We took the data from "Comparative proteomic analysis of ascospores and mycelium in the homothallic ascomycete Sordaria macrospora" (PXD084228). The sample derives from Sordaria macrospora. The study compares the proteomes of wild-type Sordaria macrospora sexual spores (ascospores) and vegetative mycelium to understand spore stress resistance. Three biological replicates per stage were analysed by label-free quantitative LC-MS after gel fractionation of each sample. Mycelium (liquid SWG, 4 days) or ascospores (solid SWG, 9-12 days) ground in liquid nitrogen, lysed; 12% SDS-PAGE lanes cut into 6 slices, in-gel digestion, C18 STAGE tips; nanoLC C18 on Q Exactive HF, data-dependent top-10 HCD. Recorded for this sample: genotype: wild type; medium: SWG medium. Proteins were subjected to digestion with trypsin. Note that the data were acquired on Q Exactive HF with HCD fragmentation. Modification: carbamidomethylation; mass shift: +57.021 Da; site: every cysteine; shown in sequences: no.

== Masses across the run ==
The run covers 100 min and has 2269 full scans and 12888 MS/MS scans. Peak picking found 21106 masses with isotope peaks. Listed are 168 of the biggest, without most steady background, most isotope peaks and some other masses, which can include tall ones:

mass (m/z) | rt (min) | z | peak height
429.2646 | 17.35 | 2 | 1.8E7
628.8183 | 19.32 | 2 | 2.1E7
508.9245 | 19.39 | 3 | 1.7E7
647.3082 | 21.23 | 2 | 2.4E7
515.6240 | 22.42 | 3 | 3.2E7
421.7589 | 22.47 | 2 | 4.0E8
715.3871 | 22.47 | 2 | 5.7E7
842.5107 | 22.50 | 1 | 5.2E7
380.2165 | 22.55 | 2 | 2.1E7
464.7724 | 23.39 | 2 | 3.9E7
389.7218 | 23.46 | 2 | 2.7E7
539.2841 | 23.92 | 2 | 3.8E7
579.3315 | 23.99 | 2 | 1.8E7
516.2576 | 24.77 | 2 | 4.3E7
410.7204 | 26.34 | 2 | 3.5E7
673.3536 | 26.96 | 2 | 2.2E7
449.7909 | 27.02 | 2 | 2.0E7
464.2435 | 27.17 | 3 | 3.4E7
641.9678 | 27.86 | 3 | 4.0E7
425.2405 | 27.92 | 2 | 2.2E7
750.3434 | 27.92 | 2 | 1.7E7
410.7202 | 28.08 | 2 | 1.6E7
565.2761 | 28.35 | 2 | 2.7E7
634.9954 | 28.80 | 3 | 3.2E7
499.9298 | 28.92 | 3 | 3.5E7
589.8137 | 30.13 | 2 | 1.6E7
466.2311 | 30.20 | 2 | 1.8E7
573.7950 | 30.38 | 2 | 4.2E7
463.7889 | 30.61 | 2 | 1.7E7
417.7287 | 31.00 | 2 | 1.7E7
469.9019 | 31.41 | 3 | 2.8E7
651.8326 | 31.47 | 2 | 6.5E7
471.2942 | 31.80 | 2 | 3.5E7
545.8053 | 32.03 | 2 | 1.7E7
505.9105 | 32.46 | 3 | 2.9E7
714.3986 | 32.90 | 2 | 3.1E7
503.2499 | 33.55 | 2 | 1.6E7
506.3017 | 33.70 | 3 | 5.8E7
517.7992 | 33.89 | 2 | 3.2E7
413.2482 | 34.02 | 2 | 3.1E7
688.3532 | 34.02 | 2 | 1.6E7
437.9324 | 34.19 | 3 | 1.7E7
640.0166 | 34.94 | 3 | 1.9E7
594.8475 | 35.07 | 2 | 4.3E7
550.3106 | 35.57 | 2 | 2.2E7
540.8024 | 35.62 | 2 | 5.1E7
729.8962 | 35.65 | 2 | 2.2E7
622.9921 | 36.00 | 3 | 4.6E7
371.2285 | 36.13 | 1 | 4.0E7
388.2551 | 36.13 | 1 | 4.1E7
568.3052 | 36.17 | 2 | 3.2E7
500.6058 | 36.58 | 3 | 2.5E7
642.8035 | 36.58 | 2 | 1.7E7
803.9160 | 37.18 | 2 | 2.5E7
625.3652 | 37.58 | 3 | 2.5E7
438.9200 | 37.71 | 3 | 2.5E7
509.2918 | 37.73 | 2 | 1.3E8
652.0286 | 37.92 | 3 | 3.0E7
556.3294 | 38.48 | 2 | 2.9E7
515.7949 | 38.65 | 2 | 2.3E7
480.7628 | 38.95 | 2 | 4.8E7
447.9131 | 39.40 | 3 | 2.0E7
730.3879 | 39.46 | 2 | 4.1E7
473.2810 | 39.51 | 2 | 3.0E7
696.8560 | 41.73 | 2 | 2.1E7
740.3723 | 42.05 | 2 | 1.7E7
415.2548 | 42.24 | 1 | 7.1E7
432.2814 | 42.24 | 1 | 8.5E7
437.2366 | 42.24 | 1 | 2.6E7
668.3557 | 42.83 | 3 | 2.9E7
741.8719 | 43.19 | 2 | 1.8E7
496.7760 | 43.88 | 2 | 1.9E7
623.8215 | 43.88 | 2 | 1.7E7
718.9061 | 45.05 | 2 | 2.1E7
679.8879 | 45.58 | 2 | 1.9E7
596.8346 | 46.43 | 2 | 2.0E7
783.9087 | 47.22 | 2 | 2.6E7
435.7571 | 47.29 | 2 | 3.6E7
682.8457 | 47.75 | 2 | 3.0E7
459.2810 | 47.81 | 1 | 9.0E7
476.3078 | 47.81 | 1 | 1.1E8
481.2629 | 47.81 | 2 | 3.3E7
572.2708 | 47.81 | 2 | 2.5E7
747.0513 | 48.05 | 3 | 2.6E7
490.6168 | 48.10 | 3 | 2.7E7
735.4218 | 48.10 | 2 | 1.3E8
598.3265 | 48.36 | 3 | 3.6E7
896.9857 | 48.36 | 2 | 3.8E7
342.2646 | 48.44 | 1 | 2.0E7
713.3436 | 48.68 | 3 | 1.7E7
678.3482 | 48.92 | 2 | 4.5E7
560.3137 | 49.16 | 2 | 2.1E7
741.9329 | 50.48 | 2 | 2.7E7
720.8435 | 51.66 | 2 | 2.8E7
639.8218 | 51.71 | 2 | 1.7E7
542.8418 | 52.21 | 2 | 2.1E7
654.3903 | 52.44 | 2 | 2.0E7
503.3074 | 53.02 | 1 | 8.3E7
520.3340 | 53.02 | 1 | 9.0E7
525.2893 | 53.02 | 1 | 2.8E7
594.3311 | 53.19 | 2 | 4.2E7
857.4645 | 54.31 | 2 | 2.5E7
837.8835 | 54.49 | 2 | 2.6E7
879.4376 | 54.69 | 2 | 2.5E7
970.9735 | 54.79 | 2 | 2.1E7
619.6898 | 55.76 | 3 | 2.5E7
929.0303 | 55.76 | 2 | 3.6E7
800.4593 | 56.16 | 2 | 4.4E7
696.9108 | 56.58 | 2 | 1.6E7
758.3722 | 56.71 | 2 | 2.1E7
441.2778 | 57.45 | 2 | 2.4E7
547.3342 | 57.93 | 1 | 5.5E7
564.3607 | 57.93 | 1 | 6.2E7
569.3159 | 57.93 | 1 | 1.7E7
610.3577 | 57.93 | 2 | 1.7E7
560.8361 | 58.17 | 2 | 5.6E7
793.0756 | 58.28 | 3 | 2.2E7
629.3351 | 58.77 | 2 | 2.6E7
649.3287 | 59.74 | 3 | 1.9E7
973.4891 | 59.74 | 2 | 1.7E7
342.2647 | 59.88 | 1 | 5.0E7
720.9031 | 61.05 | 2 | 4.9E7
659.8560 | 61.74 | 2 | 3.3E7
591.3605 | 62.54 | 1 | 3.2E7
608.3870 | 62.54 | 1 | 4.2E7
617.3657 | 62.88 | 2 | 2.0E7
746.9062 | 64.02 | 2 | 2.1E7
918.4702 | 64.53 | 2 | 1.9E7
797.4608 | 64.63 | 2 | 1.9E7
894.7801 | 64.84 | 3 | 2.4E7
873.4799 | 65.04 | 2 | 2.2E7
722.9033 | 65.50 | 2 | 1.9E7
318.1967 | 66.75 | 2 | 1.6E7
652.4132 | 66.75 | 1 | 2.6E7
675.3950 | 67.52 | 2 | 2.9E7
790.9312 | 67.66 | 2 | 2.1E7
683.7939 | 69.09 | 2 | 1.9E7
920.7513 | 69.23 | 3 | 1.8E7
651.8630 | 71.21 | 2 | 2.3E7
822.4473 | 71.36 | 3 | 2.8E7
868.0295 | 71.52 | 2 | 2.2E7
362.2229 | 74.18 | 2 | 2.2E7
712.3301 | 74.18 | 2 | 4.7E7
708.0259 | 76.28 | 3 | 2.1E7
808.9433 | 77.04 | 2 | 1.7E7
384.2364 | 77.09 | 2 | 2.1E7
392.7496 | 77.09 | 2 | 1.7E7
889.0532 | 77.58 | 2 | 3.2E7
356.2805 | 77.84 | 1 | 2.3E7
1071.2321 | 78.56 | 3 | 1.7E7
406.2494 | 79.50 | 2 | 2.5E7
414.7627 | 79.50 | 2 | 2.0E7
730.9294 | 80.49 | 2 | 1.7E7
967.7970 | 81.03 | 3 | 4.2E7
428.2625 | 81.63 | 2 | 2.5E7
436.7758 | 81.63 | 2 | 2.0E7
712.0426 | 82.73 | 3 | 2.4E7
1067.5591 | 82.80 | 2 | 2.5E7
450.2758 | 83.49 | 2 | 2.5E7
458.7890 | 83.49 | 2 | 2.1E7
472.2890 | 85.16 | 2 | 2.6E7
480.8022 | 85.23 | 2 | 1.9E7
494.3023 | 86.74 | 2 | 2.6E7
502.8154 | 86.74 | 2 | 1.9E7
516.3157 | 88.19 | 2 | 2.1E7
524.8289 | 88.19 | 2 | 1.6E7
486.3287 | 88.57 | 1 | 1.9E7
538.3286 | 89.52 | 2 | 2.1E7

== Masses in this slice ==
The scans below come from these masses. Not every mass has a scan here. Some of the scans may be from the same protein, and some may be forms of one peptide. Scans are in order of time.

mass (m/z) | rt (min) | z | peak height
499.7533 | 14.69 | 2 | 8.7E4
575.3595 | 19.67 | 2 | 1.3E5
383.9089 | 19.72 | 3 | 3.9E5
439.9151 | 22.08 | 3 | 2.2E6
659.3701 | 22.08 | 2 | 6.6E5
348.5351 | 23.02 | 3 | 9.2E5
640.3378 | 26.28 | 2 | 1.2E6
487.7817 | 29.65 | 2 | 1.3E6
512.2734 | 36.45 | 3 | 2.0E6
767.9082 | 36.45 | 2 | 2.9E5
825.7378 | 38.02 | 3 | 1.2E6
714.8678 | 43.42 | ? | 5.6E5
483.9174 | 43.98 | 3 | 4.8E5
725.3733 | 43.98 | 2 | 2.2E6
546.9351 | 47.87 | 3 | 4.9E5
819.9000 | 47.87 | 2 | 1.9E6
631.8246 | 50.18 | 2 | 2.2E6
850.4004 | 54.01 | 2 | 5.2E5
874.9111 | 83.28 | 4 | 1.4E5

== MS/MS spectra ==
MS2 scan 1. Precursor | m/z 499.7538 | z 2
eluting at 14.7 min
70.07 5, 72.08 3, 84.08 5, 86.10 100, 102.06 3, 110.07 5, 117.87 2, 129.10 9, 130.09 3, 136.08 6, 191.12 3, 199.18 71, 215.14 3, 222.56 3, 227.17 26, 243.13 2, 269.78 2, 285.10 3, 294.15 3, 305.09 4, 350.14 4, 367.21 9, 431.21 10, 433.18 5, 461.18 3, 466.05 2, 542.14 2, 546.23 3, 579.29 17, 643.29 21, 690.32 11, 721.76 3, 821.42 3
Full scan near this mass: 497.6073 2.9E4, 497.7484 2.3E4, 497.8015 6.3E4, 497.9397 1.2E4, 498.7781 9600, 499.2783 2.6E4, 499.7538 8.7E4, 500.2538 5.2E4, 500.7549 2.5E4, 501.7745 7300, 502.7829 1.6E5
Call: LLEPDHM(ox)K
Certainty: 99%
Marked peaks:
86.10: Imm-L/I
199.18: a2+
227.17: b2+
643.29: y5+
579.29: y5-CH4SO+
431.21: y3+
129.10: y1-H2O+
367.21: y3-CH4SO+
84.08: Imm-K-NH3
70.07: Imm-P
110.07: Imm-H
350.14: internal-PDH
294.15: y2+
285.10: internal-HM(ox)
102.06: Imm-E
130.09: y1-NH3+
215.14: internal-LE-CO
546.23: y4+
243.13: internal-LE

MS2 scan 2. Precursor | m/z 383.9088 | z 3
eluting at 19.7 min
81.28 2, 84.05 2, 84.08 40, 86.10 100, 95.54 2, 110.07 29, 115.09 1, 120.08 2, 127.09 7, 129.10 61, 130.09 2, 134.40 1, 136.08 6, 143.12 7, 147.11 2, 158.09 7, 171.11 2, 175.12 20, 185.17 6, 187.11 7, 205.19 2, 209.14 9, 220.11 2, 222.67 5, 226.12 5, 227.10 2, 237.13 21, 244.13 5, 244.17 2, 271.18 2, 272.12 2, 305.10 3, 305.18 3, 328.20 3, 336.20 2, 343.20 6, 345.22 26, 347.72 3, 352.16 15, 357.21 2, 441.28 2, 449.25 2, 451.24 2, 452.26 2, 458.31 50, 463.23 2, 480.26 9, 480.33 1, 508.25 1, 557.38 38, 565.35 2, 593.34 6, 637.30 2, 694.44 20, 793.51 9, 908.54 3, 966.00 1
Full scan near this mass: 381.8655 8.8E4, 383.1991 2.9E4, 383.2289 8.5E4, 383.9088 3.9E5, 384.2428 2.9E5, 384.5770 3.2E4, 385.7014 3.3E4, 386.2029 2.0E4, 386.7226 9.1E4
Call: IKDVHVIGIR
Certainty: 98%
Marked peaks:
86.10: Imm-L/I
458.31: y4+
84.08: Imm-K-NH3
557.38: y5+
110.07: Imm-H
345.22: y3+
237.13: internal-VH
175.12: y1+
694.44: y6+
352.16: internal-DVH
209.14: internal-VH-CO
480.26: internal-KDVH
793.51: y7+
143.12: internal-IG-CO
158.09: y1-NH3+
593.34: b5+
343.20: internal-KDV
244.13: internal-KD
328.20: y3-NH3+
908.54: y8+
347.72: y6++
441.28: y4-NH3+
171.11: internal-IG
271.18: y2-NH3+
565.35: a5+
357.21: b3+
336.20: internal-VHV

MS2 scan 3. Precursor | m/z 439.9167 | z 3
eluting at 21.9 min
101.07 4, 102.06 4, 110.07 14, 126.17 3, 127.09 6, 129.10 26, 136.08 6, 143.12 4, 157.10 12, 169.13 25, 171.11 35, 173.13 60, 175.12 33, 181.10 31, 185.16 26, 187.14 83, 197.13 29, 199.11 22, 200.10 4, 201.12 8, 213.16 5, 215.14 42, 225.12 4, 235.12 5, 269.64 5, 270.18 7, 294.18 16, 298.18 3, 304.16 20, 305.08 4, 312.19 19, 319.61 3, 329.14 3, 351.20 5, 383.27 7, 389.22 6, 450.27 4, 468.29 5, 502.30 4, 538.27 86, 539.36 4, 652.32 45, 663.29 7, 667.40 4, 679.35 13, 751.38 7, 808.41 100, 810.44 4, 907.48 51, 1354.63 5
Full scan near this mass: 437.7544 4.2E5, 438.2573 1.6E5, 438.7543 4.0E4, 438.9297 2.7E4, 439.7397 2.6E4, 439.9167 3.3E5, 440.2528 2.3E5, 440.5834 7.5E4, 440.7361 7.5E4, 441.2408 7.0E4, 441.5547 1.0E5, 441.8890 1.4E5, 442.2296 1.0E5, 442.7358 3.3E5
Call: VPTLVGVNPHER
Certainty: 99%
Marked peaks:
808.41: y7+
538.27: y4+
187.14: internal-TL-CO
907.48: y8+
652.32: y5+
215.14: internal-TL
171.11: internal-PT-CO
175.12: y1+
181.10: internal-PT-H2O
197.13: b2+
185.16: internal-LV-CO
129.10: internal-VG-CO
169.13: a2+
199.11: internal-PT
304.16: y2+
312.19: internal-PTL
294.18: internal-PTL-H2O
110.07: Imm-H
157.10: internal-VG
751.38: y6+
270.18: a3+
213.16: internal-LV
269.64: y4++
235.12: internal-PH
102.06: Imm-E
298.18: b3+

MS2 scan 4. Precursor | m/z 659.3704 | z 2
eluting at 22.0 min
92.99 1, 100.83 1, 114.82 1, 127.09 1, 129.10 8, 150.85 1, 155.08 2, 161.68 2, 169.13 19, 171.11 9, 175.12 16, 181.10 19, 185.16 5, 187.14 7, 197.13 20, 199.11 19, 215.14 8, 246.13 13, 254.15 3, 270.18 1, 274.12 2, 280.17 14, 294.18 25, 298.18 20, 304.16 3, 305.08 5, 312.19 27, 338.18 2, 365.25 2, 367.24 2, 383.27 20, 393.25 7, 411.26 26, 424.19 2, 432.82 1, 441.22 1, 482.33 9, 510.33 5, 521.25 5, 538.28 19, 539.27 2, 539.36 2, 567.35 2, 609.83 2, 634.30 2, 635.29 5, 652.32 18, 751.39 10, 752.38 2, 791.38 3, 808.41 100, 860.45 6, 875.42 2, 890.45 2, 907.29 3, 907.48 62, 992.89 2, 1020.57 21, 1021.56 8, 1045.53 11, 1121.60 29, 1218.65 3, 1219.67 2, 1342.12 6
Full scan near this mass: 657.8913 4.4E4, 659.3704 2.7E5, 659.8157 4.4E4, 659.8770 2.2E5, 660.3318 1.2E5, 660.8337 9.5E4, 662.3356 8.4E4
The same neutral mass as scan 3, in a different charge state and at about the same time. Recurring here: scan 3's b3+, y1+, y2+, y4+, y5+, y6+, y7+ and y8+.
Call: VPTLVGVNPHER
Certainty: 99%
Marked peaks:
808.41: y7+
907.48: y8+
1121.60: y10+
312.19: internal-PTL
411.26: b4+
294.18: internal-PTL-H2O
1020.57: y9+
383.27: a4+
197.13: b2+
298.18: b3+
181.10: internal-PT-H2O
538.28: y4+
199.11: internal-PT
169.13: a2+
652.32: y5+
175.12: y1+
280.17: b3-H2O+
751.39: y6+
171.11: internal-PT-CO
482.33: a5+
215.14: internal-TL
187.14: internal-TL-CO
393.25: b4-H2O+
510.33: b5+
635.29: y5-NH3+
521.25: y4-NH3+
791.38: y7-NH3+
304.16: y2+
539.36: a6+
424.19: y3-NH3+
567.35: b6+
890.45: y8-NH3+
441.22: y3+
270.18: a3+

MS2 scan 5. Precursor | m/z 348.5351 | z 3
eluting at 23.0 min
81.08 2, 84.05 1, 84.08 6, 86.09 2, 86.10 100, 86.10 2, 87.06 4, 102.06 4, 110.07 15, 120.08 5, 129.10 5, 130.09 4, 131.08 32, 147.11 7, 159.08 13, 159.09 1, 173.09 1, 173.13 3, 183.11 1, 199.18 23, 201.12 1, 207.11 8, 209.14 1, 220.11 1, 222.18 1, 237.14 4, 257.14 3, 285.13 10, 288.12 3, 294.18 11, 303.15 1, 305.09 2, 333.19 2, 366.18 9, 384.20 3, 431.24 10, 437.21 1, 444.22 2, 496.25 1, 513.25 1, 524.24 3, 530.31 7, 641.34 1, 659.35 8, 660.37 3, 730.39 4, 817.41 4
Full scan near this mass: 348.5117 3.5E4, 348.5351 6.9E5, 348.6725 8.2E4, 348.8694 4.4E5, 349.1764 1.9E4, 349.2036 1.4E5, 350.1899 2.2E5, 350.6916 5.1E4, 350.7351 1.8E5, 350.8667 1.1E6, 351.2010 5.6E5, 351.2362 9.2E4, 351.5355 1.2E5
Call: LISAEVHFK
Certainty: 99%
Marked peaks:
86.10: Imm-L/I
131.08: internal-SA-CO
199.18: a2+
110.07: Imm-H
159.08: internal-SA
294.18: y2+
431.24: y3+
285.13: internal-HF
366.18: internal-EVH
659.35: y5+
147.11: y1+
530.31: y4+
84.08: Imm-K-NH3
120.08: Imm-F
129.10: y1-H2O+
130.09: y1-NH3+
237.14: internal-VH
102.06: Imm-E
730.39: y6+
288.12: internal-SAE
257.14: internal-HF-CO
173.13: internal-IS-CO
384.20: internal-VHF
183.11: internal-IS-H2O
513.25: internal-EVHF
84.05: Imm-E-H2O
201.12: internal-IS
641.34: y5-H2O+
437.21: internal-AEVH
209.14: internal-VH-CO

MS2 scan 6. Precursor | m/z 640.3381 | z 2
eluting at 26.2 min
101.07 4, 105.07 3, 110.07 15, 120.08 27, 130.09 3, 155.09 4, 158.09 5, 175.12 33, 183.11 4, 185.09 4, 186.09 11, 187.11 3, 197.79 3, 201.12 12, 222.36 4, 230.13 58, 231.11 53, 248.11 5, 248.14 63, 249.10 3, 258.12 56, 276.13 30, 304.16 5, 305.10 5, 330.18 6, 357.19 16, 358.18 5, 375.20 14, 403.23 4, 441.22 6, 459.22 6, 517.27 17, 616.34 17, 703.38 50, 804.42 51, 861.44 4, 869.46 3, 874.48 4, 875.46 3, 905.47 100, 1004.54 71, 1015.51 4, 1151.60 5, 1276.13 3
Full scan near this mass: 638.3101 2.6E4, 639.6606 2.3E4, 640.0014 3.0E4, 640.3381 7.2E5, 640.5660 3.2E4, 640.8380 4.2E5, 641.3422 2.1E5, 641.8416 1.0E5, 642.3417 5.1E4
Call: QFVTTSVNVER
Certainty: 99%
Marked peaks:
905.47: y8+
1004.54: y9+
248.14: a2+
258.12: b2-H2O+
804.42: y7+
703.38: y6+
175.12: y1+
276.13: b2+
120.08: Imm-F
616.34: y5+
517.27: y4+
357.19: b3-H2O+
375.20: b3+
201.12: internal-VT
459.22: b4-NH3+
1151.60: y10+
304.16: y2+
158.09: y1-NH3+
358.18: b3-NH3+
403.23: y3+
101.07: a1+
183.11: internal-VT-H2O
187.11: internal-SV

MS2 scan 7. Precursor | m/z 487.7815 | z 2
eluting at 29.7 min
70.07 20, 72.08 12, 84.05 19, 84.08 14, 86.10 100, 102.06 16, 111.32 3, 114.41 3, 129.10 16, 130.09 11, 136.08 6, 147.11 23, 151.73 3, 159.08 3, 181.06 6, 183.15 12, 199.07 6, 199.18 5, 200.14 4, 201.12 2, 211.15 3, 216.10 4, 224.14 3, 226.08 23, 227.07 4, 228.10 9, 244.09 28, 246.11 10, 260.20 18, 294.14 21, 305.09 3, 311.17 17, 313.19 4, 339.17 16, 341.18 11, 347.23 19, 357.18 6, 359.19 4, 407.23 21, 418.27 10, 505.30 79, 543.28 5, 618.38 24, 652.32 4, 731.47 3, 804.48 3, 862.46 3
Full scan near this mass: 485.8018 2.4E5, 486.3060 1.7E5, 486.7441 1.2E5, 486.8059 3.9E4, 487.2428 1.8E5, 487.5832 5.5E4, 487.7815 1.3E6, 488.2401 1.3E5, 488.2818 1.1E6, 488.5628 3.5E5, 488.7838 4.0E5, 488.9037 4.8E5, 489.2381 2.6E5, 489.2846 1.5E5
Call: ENLISASLK
Certainty: 99%
Marked peaks:
86.10: Imm-L/I
505.30: y5+
244.09: b2+
618.38: y6+
226.08: b2-H2O+
147.11: y1+
347.23: y3+
84.05: Imm-E-H2O
260.20: y2+
102.06: a1+
129.10: y1-H2O+
339.17: b3-H2O+
84.08: Imm-K-NH3
130.09: y1-NH3+
246.11: internal-SAS
418.27: y4+
228.10: internal-SAS-H2O
357.18: b3+
359.19: internal-ISAS
227.07: b2-NH3+
216.10: a2+
731.47: y7+
159.08: internal-SA
201.12: y4-NH3++

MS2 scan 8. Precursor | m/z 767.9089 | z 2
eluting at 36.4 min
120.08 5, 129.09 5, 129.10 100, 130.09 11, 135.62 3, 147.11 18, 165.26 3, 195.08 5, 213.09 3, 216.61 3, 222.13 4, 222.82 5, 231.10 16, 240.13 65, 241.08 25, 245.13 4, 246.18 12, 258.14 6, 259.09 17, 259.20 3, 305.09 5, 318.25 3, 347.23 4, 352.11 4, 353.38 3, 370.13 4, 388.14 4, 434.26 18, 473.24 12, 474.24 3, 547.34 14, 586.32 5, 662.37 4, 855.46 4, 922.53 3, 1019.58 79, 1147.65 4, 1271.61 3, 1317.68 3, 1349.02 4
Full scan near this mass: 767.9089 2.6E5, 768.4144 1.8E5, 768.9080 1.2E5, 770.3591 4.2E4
Call: EEEKPFLDISTVK
Certainty: 99%
Marked peaks:
129.10: y1-H2O+
1019.58: y9+
240.13: internal-EK-H2O
241.08: b2-H2O+
147.11: y1+
434.26: y4+
259.09: b2+
231.10: a2+
547.34: y5+
246.18: y2+
473.24: internal-PFLD
130.09: y1-NH3+
258.14: internal-EK
120.08: Imm-F
586.32: internal-PFLDI
662.37: y6+
245.13: internal-PF
388.14: b3+
370.13: b3-H2O+
347.23: y3+
1271.61: b11-H2O+
922.53: y8+

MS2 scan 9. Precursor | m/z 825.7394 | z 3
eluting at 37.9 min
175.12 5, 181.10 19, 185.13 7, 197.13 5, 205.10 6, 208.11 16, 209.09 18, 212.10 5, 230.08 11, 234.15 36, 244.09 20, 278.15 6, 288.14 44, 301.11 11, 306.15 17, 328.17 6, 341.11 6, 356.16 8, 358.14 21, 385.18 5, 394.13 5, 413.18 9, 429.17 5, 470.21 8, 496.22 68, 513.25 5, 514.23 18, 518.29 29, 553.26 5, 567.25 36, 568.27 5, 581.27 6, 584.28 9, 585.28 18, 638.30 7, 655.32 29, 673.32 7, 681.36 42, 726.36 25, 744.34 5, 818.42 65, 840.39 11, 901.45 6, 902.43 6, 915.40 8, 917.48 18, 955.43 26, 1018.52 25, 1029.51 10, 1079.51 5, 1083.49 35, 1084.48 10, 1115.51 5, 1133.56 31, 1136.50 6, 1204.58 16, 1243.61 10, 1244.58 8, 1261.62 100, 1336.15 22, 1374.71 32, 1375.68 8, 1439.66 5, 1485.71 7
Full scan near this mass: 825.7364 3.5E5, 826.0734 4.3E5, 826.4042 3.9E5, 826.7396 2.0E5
Call: QPFGTAAANDQLGADTVHYGNLSK
Certainty: 90%
Marked peaks:
1261.62: y12+
818.42: y7+
288.14: internal-FGT-H2O
681.36: y6+
234.15: y2+
1083.49: b11-H2O+
1374.71: y13+
1133.56: y10+
518.29: y5+
655.32: b7-H2O+
955.43: b10-H2O+
726.36: b8-H2O+
1018.52: y9+
358.14: internal-NDQ
244.09: internal-DQ
585.28: b6-NH3+
209.09: b2-NH3+
514.23: b5-NH3+
917.48: y8+
306.15: internal-FGT
208.11: b2-H2O+
1204.58: y11+
230.08: internal-ND
840.39: b9-H2O+
301.11: internal-AND
1243.61: y12-H2O+
1084.48: b11-NH3+
584.28: b6-H2O+
413.18: b4-NH3+
1244.58: y12-NH3+
356.16: b3-NH3+
1485.71: y14-NH3+
673.32: b7+
205.10: internal-FG
1439.66: b15-H2O+
429.17: internal-ANDQ
513.25: b5-H2O+

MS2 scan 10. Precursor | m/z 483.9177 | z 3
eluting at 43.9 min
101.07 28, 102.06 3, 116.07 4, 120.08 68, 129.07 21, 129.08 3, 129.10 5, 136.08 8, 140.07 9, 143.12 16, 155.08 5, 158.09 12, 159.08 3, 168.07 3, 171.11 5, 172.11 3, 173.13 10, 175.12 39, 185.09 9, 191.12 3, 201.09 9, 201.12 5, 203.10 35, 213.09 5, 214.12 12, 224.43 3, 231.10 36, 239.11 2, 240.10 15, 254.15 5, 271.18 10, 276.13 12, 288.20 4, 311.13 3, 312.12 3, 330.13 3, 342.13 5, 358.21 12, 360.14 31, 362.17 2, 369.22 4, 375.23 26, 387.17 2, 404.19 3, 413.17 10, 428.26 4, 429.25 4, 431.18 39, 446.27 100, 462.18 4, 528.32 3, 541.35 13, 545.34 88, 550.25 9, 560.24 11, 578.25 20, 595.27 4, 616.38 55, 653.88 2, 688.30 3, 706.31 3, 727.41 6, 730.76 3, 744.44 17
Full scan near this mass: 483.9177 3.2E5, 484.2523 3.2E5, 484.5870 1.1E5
Call: TEEAFQQAVASLR
Certainty: 99%
Marked peaks:
446.27: y4+
545.34: y5+
120.08: Imm-F
616.38: y6+
431.18: b4+
175.12: y1+
231.10: b2+
203.10: a2+
360.14: b3+
101.07: Imm-Q
375.23: y3+
578.25: b5+
744.44: y7+
143.12: internal-AV-CO
276.13: internal-FQ
158.09: y1-NH3+
358.21: y3-NH3+
560.24: b5-H2O+
413.17: b4-H2O+
271.18: y2-NH3+
173.13: internal-SL-CO
201.09: internal-EA
727.41: y7-NH3+
171.11: internal-AV
213.09: b2-H2O+
342.13: b3-H2O+
201.12: internal-SL
429.25: y4-NH3+
288.20: y2+
428.26: y4-H2O+
706.31: b6+
159.08: internal-AS
312.12: internal-EEA-H2O
688.30: b6-H2O+
330.13: internal-EEA
102.06: Imm-E
404.19: internal-FQQ

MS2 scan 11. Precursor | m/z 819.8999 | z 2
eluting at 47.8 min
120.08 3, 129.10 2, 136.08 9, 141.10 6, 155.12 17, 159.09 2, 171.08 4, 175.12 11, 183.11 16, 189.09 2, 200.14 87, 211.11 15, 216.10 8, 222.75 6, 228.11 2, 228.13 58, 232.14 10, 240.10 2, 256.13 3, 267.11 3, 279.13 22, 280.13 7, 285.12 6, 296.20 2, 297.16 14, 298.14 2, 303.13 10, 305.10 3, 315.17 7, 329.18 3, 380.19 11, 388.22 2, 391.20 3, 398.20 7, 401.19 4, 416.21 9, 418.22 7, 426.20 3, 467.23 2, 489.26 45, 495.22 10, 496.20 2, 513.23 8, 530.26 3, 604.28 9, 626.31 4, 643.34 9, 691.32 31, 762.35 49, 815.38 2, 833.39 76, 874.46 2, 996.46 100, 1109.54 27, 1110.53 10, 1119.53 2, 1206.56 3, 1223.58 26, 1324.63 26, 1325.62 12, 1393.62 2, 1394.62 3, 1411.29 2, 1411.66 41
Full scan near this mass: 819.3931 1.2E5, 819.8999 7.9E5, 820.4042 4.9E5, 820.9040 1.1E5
Call: NLSTNLYAASDAWGR
Certainty: 99%
Marked peaks:
996.46: y9+
200.14: a2+
833.39: y8+
228.13: b2+
762.35: y7+
489.26: y4+
1411.66: y13+
691.32: y6+
1109.54: y10+
1223.58: y11+
1324.63: y12+
211.11: b2-NH3+
297.16: b3-H2O+
175.12: y1+
232.14: y2+
303.13: internal-STN
643.34: b6+
416.21: b4+
136.08: Imm-Y
604.28: y5+
216.10: internal-TN
513.23: b5-NH3+
315.17: b3+
418.22: y3+
398.20: b4-H2O+
285.12: internal-STN-H2O
626.31: b6-NH3+
171.08: internal-ST-H2O
401.19: y3-NH3+
530.26: b5+
1206.56: y11-NH3+
329.18: internal-TNL
391.20: internal-NLY
159.09: Imm-W
189.09: internal-ST
298.14: b3-NH3+
815.38: y8-H2O+
388.22: a4+

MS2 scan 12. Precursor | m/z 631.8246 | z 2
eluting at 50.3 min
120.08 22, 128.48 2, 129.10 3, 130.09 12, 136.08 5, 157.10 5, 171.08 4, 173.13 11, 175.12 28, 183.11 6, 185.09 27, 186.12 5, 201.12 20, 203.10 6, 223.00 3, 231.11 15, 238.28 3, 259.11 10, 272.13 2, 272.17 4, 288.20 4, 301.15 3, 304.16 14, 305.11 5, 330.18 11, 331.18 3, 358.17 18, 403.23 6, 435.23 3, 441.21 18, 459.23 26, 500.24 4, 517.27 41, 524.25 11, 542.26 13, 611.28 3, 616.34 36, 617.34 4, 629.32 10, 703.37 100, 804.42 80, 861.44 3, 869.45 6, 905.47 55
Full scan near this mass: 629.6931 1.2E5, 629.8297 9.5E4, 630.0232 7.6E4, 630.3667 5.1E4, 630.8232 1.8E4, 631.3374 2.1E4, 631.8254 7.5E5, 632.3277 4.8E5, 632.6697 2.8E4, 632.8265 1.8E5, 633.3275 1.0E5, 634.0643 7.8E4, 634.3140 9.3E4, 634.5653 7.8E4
Relative to scan 6, this peptide measures about 17.03 Da lighter. Shared peaks include that scan's y1+, y2+, y3+, y4+, y5+, y6+, y7+ and y8+. Shifted by that mass: scan 6's b2+ to 259.11, b3+ to 358.17.
Call: (pyro)-QFVTTSVNVER
Certainty: 99%
Marked peaks:
703.37: y6+
804.42: y7+
905.47: y8+
517.27: y4+
616.34: y5+
175.12: y1+
185.09: internal-TT-H2O
459.23: b4+
120.08: Imm-F
201.12: internal-VT
358.17: b3+
441.21: b4-H2O+
231.11: a2+
304.16: y2+
542.26: b5-H2O+
173.13: internal-VT-CO
330.18: a3+
259.11: b2+
183.11: internal-VT-H2O
403.23: y3+
203.10: internal-TT
500.24: y4-NH3+
301.15: internal-SVN

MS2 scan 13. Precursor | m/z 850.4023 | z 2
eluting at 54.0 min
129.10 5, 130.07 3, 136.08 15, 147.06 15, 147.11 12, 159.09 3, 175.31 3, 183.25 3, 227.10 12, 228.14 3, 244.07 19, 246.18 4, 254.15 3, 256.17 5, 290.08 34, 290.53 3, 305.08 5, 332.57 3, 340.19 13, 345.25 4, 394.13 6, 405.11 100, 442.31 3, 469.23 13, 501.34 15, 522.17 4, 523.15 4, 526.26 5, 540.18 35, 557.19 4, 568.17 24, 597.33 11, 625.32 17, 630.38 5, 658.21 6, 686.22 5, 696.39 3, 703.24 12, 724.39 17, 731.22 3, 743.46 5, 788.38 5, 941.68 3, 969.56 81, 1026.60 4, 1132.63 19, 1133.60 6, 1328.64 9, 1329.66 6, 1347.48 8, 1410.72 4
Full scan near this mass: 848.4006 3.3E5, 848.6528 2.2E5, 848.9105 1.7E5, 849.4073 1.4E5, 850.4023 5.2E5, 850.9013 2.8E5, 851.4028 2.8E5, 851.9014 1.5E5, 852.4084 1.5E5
Call: (carb)-MDDYYPELEGVVVK
Certainty: 85%
Marked peaks:
405.11: b3+
969.56: y9+
540.18: a4+
290.08: b2+
568.17: b4+
1132.63: y10+
625.32: internal-PELEGV
147.06: a1+
136.08: Imm-Y
501.34: y5+
469.23: internal-PELE
340.19: internal-PEL
227.10: internal-PE
147.11: y1+
394.13: internal-DDY
129.10: y1-H2O+
256.17: internal-GVV
630.38: y6+
526.26: internal-PELEG
743.46: y7+
345.25: y3+
1410.72: y12+
246.18: y2+
557.19: internal-DDYY

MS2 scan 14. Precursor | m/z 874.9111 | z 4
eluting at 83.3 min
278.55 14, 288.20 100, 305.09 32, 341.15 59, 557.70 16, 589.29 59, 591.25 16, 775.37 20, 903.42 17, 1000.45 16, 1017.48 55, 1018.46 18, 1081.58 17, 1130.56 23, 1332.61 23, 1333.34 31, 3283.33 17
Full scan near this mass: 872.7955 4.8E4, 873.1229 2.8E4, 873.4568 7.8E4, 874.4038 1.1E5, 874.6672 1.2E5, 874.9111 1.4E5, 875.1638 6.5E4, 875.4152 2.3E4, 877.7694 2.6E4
Call: VAGAALDVFPNEPAAN(deam)GDYFTNELNQWGEDLR via the M+2 peak
Certainty: 40%
Other candidates: VAGAALDVFPN(deam)EPAANGDYFTNELNQWGEDLR via the M+2 peak 10%; VAGAALDVFPNEPAANGDYFTN(deam)ELNQWGEDLR via the M+2 peak 5%
Marked peaks (top candidate):
288.20: y2+
341.15: internal-PNE
589.29: y5+
1017.48: y8+
1130.56: y9+
775.37: y6+
903.42: y7+
1000.45: y8-NH3+

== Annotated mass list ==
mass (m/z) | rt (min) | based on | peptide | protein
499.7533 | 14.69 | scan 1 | LLEPDHM(ox)K | Dihydroneopterin aldolase/epimerase domain-containing protein (A0A8S8ZRG6)
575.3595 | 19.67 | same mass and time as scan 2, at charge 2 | IKDVHVIGIR | 2-oxoglutarate reductase (A0A8S8ZX46)
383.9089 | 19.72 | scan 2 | IKDVHVIGIR | 2-oxoglutarate reductase (A0A8S8ZX46)
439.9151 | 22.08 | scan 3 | VPTLVGVNPHER | Dihydroneopterin aldolase/epimerase domain-containing protein (A0A8S8ZRG6)
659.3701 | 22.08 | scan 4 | VPTLVGVNPHER | Dihydroneopterin aldolase/epimerase domain-containing protein (A0A8S8ZRG6)
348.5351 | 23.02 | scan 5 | LISAEVHFK | Dihydroneopterin aldolase/epimerase domain-containing protein (A0A8S8ZRG6)
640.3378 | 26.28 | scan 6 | QFVTTSVNVER | Dihydroneopterin aldolase/epimerase domain-containing protein (A0A8S8ZRG6)
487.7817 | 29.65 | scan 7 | ENLISASLK | Dihydroneopterin aldolase/epimerase domain-containing protein (A0A8S8ZRG6)
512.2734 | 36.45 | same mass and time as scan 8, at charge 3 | EEEKPFLDISTVK | Dihydroneopterin aldolase/epimerase domain-containing protein (A0A8S8ZRG6)
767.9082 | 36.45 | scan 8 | EEEKPFLDISTVK | Dihydroneopterin aldolase/epimerase domain-containing protein (A0A8S8ZRG6)
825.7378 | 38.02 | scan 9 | QPFGTAAANDQLGADTVHYGNLSK | Dihydroneopterin aldolase/epimerase domain-containing protein (A0A8S8ZRG6)
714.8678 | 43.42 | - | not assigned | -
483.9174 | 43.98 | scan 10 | TEEAFQQAVASLR | Isocitrate dehydrogenase [NAD] subunit 1, mitochondrial (A0A8S8ZN47)
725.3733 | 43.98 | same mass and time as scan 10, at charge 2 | TEEAFQQAVASLR | Isocitrate dehydrogenase [NAD] subunit 1, mitochondrial (A0A8S8ZN47)
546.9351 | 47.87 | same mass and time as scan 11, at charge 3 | NLSTNLYAASDAWGR | Dihydroneopterin aldolase/epimerase domain-containing protein (A0A8S8ZRG6)
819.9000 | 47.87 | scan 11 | NLSTNLYAASDAWGR | Dihydroneopterin aldolase/epimerase domain-containing protein (A0A8S8ZRG6)
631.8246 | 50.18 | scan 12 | (pyro)-QFVTTSVNVER | Dihydroneopterin aldolase/epimerase domain-containing protein (A0A8S8ZRG6)
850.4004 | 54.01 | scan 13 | (carb)-MDDYYPELEGVVVK | Dihydroneopterin aldolase/epimerase domain-containing protein (A0A8S8ZRG6)
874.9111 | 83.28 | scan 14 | VAGAALDVFPNEPAAN(deam)GDYFTNELNQWGEDLR via the M+2 peak (only a guess) | 2-oxoglutarate reductase (A0A8S8ZX46), if the peptide is right

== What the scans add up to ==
- Scans 1, 3, 4, 5, 6, 7, 8, 9, 11, 12 and 13: 9 peptides of Dihydroneopterin aldolase/epimerase domain-containing protein (SMACR_04808, A0A8S8ZRG6). These scans cover residues 26-40, 50-82, 132-144, 180-188, 194-205, 209-219, 223-236 and 257-264 of its 306 residues.